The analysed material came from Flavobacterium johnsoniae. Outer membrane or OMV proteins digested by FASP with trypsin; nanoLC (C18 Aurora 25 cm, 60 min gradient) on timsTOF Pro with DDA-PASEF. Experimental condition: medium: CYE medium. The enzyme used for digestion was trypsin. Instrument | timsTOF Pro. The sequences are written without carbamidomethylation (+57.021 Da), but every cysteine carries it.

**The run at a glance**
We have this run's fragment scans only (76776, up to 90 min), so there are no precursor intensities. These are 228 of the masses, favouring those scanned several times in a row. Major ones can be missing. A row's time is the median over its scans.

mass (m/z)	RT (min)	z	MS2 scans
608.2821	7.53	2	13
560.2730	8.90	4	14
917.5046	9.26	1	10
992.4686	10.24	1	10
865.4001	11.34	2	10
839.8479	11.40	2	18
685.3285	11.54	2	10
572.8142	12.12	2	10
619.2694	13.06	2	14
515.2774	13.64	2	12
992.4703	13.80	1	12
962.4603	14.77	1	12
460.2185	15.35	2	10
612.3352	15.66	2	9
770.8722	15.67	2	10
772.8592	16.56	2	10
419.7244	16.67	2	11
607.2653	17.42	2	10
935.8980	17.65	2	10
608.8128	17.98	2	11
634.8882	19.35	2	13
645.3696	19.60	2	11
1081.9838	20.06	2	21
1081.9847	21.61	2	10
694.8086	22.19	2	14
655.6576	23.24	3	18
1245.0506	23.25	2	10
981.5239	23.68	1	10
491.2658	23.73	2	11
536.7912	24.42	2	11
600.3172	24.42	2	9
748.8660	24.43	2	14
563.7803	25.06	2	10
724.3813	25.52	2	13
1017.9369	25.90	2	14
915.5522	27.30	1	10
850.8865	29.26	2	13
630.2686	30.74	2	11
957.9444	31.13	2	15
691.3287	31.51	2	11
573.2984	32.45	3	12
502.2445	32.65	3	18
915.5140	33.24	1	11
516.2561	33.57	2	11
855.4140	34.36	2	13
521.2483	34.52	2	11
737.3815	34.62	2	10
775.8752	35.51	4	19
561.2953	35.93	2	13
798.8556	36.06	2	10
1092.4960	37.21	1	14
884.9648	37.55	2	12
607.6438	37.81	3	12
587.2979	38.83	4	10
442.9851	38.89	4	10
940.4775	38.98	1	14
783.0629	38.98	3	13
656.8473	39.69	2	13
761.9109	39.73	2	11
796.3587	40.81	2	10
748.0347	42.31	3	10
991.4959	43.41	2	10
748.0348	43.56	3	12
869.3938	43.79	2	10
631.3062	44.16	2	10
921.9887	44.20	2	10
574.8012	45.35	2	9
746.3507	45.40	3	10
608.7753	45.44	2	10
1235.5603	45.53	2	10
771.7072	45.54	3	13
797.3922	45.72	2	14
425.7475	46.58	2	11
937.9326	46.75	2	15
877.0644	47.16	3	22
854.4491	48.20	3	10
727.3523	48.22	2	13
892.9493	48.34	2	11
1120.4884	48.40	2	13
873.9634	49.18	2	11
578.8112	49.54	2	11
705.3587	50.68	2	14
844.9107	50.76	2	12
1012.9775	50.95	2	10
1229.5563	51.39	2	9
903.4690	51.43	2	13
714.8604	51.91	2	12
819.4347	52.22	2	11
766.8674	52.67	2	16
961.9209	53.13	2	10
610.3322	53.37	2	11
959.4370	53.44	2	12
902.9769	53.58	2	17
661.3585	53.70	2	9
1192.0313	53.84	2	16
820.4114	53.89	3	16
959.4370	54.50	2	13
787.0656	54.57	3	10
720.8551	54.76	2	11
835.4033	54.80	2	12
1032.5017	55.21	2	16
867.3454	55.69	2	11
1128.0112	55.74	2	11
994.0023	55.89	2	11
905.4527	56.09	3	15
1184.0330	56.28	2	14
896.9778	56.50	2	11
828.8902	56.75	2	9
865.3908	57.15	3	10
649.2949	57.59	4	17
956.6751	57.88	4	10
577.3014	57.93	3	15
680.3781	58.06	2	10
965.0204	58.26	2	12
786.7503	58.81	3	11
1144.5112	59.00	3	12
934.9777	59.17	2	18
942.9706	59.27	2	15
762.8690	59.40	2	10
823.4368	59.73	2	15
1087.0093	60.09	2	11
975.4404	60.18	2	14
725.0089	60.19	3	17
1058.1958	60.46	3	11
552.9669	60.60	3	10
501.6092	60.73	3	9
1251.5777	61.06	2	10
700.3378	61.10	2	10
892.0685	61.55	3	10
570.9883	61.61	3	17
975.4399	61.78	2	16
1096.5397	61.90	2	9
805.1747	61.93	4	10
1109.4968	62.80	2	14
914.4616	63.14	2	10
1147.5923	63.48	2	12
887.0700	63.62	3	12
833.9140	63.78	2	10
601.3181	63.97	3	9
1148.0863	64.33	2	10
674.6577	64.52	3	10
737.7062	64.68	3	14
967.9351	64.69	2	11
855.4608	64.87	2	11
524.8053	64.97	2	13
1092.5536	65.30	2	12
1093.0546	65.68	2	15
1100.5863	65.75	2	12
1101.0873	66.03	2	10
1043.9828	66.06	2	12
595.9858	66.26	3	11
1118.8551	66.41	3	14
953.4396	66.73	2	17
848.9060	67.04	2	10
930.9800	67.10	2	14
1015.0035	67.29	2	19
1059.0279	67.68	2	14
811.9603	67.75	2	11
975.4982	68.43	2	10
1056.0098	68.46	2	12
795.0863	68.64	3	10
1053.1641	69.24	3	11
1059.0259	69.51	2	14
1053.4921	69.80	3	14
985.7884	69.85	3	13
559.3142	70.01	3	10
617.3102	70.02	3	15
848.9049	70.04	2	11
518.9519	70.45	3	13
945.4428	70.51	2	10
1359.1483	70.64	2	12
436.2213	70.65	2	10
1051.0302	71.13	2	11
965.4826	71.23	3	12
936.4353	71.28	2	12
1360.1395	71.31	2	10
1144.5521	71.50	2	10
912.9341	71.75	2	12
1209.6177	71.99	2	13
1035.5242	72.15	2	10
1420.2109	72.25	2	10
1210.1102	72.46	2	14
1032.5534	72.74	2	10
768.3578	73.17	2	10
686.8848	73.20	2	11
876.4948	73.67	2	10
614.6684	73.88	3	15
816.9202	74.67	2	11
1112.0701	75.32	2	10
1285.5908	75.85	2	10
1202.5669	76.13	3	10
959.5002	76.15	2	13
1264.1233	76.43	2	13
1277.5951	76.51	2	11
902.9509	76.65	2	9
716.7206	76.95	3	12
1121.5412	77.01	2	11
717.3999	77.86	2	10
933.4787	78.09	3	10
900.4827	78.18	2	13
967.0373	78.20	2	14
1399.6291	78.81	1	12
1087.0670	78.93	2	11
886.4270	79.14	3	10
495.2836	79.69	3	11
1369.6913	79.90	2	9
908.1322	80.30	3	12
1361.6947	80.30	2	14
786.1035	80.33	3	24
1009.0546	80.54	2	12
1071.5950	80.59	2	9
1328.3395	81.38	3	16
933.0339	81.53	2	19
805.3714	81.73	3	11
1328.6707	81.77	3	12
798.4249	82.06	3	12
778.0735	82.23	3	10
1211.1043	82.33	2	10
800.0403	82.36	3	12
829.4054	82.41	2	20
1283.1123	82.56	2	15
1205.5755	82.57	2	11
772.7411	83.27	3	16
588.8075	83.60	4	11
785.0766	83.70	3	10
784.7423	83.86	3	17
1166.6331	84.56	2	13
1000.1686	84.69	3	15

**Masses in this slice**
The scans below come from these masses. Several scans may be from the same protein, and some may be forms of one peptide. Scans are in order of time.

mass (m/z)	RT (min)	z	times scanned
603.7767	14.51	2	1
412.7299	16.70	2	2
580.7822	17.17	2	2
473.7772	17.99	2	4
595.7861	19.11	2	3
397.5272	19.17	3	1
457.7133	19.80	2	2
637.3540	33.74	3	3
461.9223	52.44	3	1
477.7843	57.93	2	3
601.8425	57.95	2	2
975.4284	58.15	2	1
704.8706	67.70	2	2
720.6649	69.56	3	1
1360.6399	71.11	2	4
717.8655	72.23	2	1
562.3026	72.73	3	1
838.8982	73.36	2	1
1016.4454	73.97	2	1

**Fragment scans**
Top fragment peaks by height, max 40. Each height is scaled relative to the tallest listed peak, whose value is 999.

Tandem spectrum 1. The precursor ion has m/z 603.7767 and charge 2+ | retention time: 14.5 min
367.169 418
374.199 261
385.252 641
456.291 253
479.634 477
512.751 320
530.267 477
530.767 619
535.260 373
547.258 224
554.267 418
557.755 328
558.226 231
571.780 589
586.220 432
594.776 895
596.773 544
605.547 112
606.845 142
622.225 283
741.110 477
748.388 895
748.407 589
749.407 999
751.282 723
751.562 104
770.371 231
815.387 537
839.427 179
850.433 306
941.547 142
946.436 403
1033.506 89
Ions assigned:
y3 +PIR 385.25
y4 +A 456.29
y6 +YE 748.41
y9++ +SSH 530.27
b5 622.23
b6 +E 751.28
p-CH4SO++ 571.78
p-H2O++ 594.78
y9++ M+1 530.77
Match: M[+15.9949]SSHYEAPIR, very likely, 90%
Protein: Quinol:cytochrome c oxidoreductase quinone-binding subunit 1 (SAMN05444388_101279, A0A1M6RBZ0)

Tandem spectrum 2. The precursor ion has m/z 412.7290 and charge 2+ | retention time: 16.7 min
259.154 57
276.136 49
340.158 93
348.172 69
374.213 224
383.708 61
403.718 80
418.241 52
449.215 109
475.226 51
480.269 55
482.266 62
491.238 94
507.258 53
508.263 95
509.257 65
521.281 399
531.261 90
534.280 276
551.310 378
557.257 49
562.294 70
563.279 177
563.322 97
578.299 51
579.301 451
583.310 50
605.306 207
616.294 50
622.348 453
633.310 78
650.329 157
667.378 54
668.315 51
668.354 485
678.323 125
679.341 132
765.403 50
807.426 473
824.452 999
Ions assigned:
y4 374.21
y5 +F 521.28
y6 +F 668.35
b4 508.26
b5 +A 579.30
b6 +A 650.33
b4-NH3 491.24
b6-NH3 633.31
a4 480.27
a5 551.31
p-H2O++ 403.72
p 824.45
Match: RFFGAAR, near certain, 99%
Protein: Transcription termination factor Rho (rho, A0A1J7BM18)

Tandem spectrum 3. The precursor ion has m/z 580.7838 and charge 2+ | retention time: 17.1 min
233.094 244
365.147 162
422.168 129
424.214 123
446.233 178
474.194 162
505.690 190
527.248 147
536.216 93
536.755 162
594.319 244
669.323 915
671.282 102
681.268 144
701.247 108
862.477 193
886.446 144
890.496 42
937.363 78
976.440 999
Ions assigned:
y3 +YNK 424.21
y6 +GST 669.32
y9 +SGY 976.44
y10-NH3++ 536.76
internal SGYG 365.15
Match: AISGYGSTYNK, very likely, 90%
Protein: Uncharacterized protein (SAMN05444388_103160, A0A1M5KR62)

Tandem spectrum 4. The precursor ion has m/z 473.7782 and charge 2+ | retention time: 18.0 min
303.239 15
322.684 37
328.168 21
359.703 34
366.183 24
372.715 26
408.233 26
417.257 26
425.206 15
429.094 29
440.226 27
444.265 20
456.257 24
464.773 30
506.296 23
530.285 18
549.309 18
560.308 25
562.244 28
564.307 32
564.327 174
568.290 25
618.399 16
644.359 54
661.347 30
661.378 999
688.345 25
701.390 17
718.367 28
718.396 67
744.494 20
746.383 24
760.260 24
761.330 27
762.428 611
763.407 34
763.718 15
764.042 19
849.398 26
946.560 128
Ions assigned:
y3 +NKR 417.26
y4 +F 564.33
y5 +P 661.38
y6 +T 762.43
y5-NH3 644.36
y5-NH3++ 322.68
y6-H2O++ 372.72
p-H2O++ 464.77
Match: AITPFNKR, near certain, 98%
Protein: Quinol:cytochrome c oxidoreductase quinone-binding subunit 1 (SAMN05444388_101279, A0A1M6RBZ0)

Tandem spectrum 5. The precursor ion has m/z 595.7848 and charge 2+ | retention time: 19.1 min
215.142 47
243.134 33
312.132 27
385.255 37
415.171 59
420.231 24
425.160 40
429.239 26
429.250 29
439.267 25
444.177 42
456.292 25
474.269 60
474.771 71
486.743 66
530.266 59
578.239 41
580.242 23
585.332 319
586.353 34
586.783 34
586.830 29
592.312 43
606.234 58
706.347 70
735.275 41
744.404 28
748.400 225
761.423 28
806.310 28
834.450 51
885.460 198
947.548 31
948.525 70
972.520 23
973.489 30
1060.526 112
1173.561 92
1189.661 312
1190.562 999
Against scan 1, the neutral mass is about 15.98 Da lighter. Recurring here: that scan's y3, y4, y6 and y9++. Shifted by that mass: that scan's b5 to 606.23.
Ions assigned:
y3 +PIR 385.26
y4 +A 456.29
y5 +E 585.33
y6 +Y 748.40
y7 +H 885.46
y8++ +S 486.74
y9++ +S 530.27
b5 606.23
b6 +E 735.28
b7 +A 806.31
y4-NH3 439.27
b4-H2O 425.16
a5 578.24
p-H2O++ 586.78
p 1190.56
Match: MSSHYEAPIR, near certain, 99%
Protein: Quinol:cytochrome c oxidoreductase quinone-binding subunit 1 (SAMN05444388_101279, A0A1M6RBZ0)
Likely also present: EILKNYPNAK, 2+, precursor 595.33. Ions: b2 243.13, y5 592.31, y6 706.35, b6 761.42, y7 834.45

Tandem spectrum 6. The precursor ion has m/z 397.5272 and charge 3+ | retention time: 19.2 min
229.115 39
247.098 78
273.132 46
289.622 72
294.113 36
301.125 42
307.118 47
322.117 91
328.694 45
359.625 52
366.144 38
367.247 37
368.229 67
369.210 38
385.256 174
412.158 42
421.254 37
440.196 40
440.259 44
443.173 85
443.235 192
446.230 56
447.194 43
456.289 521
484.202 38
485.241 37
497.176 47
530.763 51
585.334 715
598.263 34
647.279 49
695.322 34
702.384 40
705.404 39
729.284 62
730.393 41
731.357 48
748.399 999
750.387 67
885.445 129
The same neutral mass as scan 5, at another charge and at about the same time. Shared peaks include scan 5's y3, y4, y5, y6 and y7.
Ions assigned:
y3 +PIR 385.26
y4 +A 456.29
y5 +E 585.33
y6 +Y 748.40
y7 +H 885.45
y7++ 443.24
b4 443.17
y3-H2O 367.25
y3-NH3 368.23
y6-H2O 730.39
Match: MSSHYEAPIR, near certain, 99%
Protein: Quinol:cytochrome c oxidoreductase quinone-binding subunit 1 (SAMN05444388_101279, A0A1M6RBZ0)

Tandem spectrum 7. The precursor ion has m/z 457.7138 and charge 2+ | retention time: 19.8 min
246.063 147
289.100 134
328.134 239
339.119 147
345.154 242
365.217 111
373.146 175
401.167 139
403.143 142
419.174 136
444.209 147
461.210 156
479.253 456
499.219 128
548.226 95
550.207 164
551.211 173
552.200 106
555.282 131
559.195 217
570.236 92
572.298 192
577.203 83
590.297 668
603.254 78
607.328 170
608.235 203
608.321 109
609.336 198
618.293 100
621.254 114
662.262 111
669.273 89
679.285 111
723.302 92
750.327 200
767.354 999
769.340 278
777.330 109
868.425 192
Ions assigned:
y3 +FAK 365.22
y4 +N 479.25
y5 +Q 607.33
y6 +C 767.35
b4 550.21
y5-NH3 590.30
y6-NH3 750.33
Match: FCQNFAK, near certain, 98%
Protein: Nucleoid-associated protein (SAMN05444388_102499, A0A1M5JEX9)

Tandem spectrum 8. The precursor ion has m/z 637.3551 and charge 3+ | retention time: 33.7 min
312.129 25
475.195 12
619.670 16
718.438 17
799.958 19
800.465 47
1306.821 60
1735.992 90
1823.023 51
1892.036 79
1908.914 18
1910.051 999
Ions assigned:
y12 1306.82
y13++ +E 718.44
y15 +HY 1735.99
y16 +S 1823.02
b3 +SSH 312.13
b4 +Y 475.20
p 1910.05
Match: SSHYEAPIRKPLVIGDK, very likely, 90%
Protein: Quinol:cytochrome c oxidoreductase quinone-binding subunit 1 (SAMN05444388_101279, A0A1M6RBZ0)

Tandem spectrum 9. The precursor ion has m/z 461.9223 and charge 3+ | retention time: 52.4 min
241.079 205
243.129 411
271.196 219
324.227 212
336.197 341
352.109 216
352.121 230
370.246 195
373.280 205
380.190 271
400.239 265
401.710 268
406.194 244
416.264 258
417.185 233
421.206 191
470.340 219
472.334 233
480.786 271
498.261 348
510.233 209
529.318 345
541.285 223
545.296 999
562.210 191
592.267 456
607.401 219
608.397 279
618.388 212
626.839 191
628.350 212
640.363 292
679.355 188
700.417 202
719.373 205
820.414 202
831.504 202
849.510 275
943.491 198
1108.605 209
Ions assigned:
y3 +ILK 373.28
y4 +P 470.34
y5 +H 607.40
y7 +EI 849.51
b3 +YIE 406.19
y7-H2O 831.50
y7-H2O++ 416.26
y8-H2O++ 480.79
y9-H2O++ 545.30
internal PIL 324.23
internal EIH 380.19
Match: YIEEEIHPILK, near certain, 98%
Protein: GAF domain-containing protein (SAMN05444388_102503, A0A1M5JFY3)

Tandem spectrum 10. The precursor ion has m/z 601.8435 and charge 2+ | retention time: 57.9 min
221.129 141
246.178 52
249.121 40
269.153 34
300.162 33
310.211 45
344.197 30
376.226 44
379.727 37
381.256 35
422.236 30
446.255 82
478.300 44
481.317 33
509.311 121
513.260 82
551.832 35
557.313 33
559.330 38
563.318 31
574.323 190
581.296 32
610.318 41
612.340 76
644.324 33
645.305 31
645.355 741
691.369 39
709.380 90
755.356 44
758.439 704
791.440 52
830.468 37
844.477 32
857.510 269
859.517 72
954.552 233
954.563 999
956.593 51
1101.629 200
Ions assigned:
y2 +VK 246.18
y4 +AE 446.26
y5 +Q 574.32
y6 +A 645.36
y7 +I 758.44
y7++ 379.73
y8 +V 857.51
y9 +P 954.56
y10 +F 1101.63
b2 +TF 249.12
a2 221.13
internal PVI 310.21
internal FPV 344.20
internal PVIAQ 509.31
Match: TFPVIAQAEVK, near certain, 99%
Protein: Quinol:cytochrome c oxidoreductase quinone-binding subunit 1 (SAMN05444388_101279, A0A1M6RBZ0)

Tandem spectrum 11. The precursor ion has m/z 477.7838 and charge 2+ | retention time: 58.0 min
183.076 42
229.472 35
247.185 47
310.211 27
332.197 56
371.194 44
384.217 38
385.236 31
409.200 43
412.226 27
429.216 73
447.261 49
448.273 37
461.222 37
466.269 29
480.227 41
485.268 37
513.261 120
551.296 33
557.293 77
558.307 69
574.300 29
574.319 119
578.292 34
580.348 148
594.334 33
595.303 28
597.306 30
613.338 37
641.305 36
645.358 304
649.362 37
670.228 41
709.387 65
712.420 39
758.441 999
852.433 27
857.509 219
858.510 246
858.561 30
Relative to scan 10, this peptide measures about 248.12 Da lighter. Recurring here: scan 10's y5, y6, y7 and y8.
Ions assigned:
y5 574.32
y6 +A 645.36
y7 +I 758.44
y8 +V 857.51
b3 +PVI 310.21
b6 +AQA 580.35
b7 +E 709.39
y5-NH3 557.29
Match: PVIAQAEVK, near certain, 99%
Protein: Quinol:cytochrome c oxidoreductase quinone-binding subunit 1 (SAMN05444388_101279, A0A1M6RBZ0)

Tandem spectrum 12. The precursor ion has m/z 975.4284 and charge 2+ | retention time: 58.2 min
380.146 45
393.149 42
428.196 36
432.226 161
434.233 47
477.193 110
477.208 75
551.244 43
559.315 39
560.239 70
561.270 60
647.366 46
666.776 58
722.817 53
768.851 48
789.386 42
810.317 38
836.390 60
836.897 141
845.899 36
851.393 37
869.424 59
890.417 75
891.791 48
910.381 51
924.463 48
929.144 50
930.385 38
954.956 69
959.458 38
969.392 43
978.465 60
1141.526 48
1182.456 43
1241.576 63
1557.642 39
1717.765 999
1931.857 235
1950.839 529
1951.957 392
Ions assigned:
y4 432.23
y5 +E 561.27
y7 +LD 789.39
y8 +T 890.42
y11 +TSY 1241.58
y15 1717.77
internal SYE 380.15
Match: TMPSYETSYTLDEPMGK, very likely, 90%
Protein: Candidate alpha-glycosidase Glycoside hydrolase family 97 (Fjoh_3873, A5FD29)

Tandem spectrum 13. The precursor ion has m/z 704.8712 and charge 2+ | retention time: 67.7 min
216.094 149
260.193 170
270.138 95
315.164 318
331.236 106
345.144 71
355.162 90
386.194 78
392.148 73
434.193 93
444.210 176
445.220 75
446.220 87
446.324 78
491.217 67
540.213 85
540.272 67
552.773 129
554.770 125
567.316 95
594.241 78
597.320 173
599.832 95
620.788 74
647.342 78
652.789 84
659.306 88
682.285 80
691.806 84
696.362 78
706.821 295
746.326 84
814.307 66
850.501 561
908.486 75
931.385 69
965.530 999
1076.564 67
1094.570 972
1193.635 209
Ions assigned:
y2 +LK 260.19
y3 +A 331.24
y8 850.50
y9 +D 965.53
y10 +E 1094.57
y11 +V 1193.64
y11++ 597.32
b2 +TN 216.09
b3 +V 315.16
b4 +E 444.21
y10-H2O 1076.56
p-NH3++ 696.36
Match: TNVEDFTTGLALK, near certain, 99%
Protein: Candidate alpha-glycosidase Glycoside hydrolase family 97 (Fjoh_3873, A5FD29)

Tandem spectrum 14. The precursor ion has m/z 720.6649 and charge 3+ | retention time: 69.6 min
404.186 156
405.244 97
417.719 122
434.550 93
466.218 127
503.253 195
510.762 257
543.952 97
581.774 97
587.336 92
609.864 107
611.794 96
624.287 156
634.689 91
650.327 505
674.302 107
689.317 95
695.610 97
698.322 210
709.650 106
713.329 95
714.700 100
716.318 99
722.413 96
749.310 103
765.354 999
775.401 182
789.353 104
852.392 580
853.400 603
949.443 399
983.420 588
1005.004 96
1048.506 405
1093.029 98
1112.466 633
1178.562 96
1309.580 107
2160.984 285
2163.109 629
Ions assigned:
y3 +NDR 404.19
y4 +V 503.25
y5 +F 650.33
y6 +D 765.35
y8 +SM 983.42
y9 +E 1112.47
b3 +KYL 405.24
b7 852.39
b8 +P 949.44
b9 +V 1048.51
b12++ +ESM 698.32
b8-H2O++ 466.22
b11-NH3++ 624.29
b12-H2O++ 689.32
b7 M+1 853.40
Match: KYLSDMNPVESMDFVNDR, near certain, 99%
Protein: Transcription termination factor Rho (rho, A0A1J7BM18)

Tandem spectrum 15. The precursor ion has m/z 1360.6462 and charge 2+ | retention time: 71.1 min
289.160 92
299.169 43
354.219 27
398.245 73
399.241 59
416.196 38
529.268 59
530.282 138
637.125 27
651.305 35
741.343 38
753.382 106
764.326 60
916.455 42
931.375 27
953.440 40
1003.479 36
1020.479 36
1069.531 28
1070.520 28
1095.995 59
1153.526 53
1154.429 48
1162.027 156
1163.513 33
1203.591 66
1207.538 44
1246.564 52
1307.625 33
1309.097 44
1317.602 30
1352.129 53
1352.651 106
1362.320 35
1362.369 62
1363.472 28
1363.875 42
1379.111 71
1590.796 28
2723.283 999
Ions assigned: none
Match: unidentified
A peptide near this m/z would explain some peaks: INAVMPDGTAVTTMDAQSYYTTVGGR, 2+, precursor 1360.14. Ions: y3 289.16, b3 299.17, y8 916.46, y9 1003.48, b11 1069.53, y12 1317.60

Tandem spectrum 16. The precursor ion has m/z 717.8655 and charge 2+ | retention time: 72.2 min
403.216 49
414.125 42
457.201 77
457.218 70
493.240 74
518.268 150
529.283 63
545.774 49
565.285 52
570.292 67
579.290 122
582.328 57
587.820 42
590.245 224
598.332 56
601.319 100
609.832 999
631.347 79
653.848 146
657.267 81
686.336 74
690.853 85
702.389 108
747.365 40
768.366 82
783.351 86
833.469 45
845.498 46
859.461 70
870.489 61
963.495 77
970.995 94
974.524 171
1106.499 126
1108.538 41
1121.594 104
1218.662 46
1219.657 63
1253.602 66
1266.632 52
Ions assigned:
y4 518.27
y5 +I 631.35
y7 +TI 845.50
y8 +E 974.52
y9 +F 1121.59
y10 +P 1218.66
y10++ 609.83
b5 590.25
y10-NH3++ 601.32
y10 M+1 1219.66
Match: ESPFETIISFHK, near certain, 99%
Protein: GAF domain-containing protein (SAMN05444388_102503, A0A1M5JFY3)

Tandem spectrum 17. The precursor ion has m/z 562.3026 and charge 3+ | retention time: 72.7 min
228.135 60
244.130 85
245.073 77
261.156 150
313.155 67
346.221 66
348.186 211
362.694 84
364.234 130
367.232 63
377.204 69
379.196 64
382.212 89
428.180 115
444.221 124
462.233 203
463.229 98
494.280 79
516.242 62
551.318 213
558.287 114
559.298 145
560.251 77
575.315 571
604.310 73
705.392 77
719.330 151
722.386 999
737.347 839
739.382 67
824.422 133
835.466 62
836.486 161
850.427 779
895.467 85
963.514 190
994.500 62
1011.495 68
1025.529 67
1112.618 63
Ions assigned:
y2 +NK 261.16
y3 +S 348.19
y4 +N 462.23
y5 +L 575.32
y6 +F 722.39
y7 +L 835.47
b3 +HLI 364.23
b6 +EED 737.35
b7 +L 850.43
b8 +L 963.51
y2-NH3 244.13
y4-H2O 444.22
y5-NH3 558.29
b3-H2O 346.22
b5-H2O 604.31
b6-H2O 719.33
internal LN 228.14
Match: HLIEEDLLFLNSNK, near certain, 99%
Protein: Heme oxygenase (Fjoh_3937, A5FCX1)

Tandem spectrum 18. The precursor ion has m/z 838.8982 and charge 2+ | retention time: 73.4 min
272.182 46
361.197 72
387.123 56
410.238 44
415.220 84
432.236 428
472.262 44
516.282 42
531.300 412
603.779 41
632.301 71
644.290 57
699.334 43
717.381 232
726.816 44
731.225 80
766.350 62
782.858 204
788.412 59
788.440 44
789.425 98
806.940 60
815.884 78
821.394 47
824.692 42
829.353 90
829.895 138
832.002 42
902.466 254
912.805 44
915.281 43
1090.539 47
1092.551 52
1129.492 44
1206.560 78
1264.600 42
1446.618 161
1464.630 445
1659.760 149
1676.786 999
Ions assigned: none
Match: no reliable match

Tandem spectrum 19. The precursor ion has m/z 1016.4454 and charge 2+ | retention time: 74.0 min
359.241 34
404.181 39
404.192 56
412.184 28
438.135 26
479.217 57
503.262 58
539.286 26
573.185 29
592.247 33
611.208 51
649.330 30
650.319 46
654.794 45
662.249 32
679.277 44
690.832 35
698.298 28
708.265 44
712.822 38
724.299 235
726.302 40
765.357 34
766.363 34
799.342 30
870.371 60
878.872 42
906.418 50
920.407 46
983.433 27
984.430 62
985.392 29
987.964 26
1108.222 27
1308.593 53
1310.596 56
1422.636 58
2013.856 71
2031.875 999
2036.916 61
Relative to scan 14, this peptide measures about 128.10 Da lighter. Shared peaks include that scan's y3, y4, y5, y6 and y8. Shifted by that mass: scan 14's b7 to 724.30 (b6 here), b9 to 920.41 (b8 here).
Ions assigned:
y3 +NDR 404.19
y4 +V 503.26
y5 +F 650.32
y6 +D 765.36
y8 +SM 983.43
y11 +PVE 1308.59
y11++ 654.79
y12 +N 1422.64
b4 479.22
b6 +MN 724.30
b8 +PV 920.41
b5-H2O 592.25
p 2031.88
y6 M+1 766.36
Match: YLSDMNPVESMDFVNDR, near certain, 99%
Protein: Transcription termination factor Rho (rho, A0A1J7BM18)

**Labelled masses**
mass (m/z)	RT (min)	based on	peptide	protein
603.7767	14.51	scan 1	M[+15.9949]SSHYEAPIR	Quinol:cytochrome c oxidoreductase quinone-binding subunit 1 (A0A1M6RBZ0)
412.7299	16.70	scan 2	RFFGAAR	rho
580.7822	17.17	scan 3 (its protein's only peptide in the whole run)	AISGYGSTYNK	Uncharacterized protein (A0A1M5KR62) (rests on one peptide)
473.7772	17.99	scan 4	AITPFNKR	Quinol:cytochrome c oxidoreductase quinone-binding subunit 1 (A0A1M6RBZ0)
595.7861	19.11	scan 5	MSSHYEAPIR	Quinol:cytochrome c oxidoreductase quinone-binding subunit 1 (A0A1M6RBZ0)
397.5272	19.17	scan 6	MSSHYEAPIR	Quinol:cytochrome c oxidoreductase quinone-binding subunit 1 (A0A1M6RBZ0)
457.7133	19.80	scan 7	FCQNFAK	Nucleoid-associated protein (A0A1M5JEX9)
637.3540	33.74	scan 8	SSHYEAPIRKPLVIGDK	Quinol:cytochrome c oxidoreductase quinone-binding subunit 1 (A0A1M6RBZ0)
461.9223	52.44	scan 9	YIEEEIHPILK	GAF domain-containing protein (A0A1M5JFY3)
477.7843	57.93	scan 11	PVIAQAEVK	Quinol:cytochrome c oxidoreductase quinone-binding subunit 1 (A0A1M6RBZ0)
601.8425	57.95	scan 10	TFPVIAQAEVK	Quinol:cytochrome c oxidoreductase quinone-binding subunit 1 (A0A1M6RBZ0)
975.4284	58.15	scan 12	TMPSYETSYTLDEPMGK	Candidate alpha-glycosidase Glycoside hydrolase family 97 (A5FD29)
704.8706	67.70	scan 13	TNVEDFTTGLALK	Candidate alpha-glycosidase Glycoside hydrolase family 97 (A5FD29)
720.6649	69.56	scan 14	KYLSDMNPVESMDFVNDR	rho
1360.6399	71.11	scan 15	unlabelled	-
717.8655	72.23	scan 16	ESPFETIISFHK	GAF domain-containing protein (A0A1M5JFY3)
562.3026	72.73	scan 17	HLIEEDLLFLNSNK	Heme oxygenase (A5FCX1)
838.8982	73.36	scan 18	unlabelled	-
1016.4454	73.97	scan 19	YLSDMNPVESMDFVNDR	rho

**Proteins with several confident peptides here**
- Scans 1, 4, 5, 6, 8, 10 and 11: 5 peptides of Quinol:cytochrome c oxidoreductase quinone-binding subunit 1 (SAMN05444388_101279, A0A1M6RBZ0). These scans cover residues 1-18, 194-201 and 434-444 of its 466 residues.
- Scans 2, 14 and 19: 3 peptides of Transcription termination factor Rho (rho, A0A1J7BM18). These scans cover residues 483-489 and 569-586 of its 602 residues.
- Scans 9 and 16: 2 peptides of GAF domain-containing protein (SAMN05444388_102503, A0A1M5JFY3). These scans cover residues 8-19 and 526-536 of its 789 residues.
- Scans 12 and 13: 2 peptides of Candidate alpha-glycosidase Glycoside hydrolase family 97 (Fjoh_3873, A5FD29). These scans cover residues 62-74 and 173-189 of its 647 residues.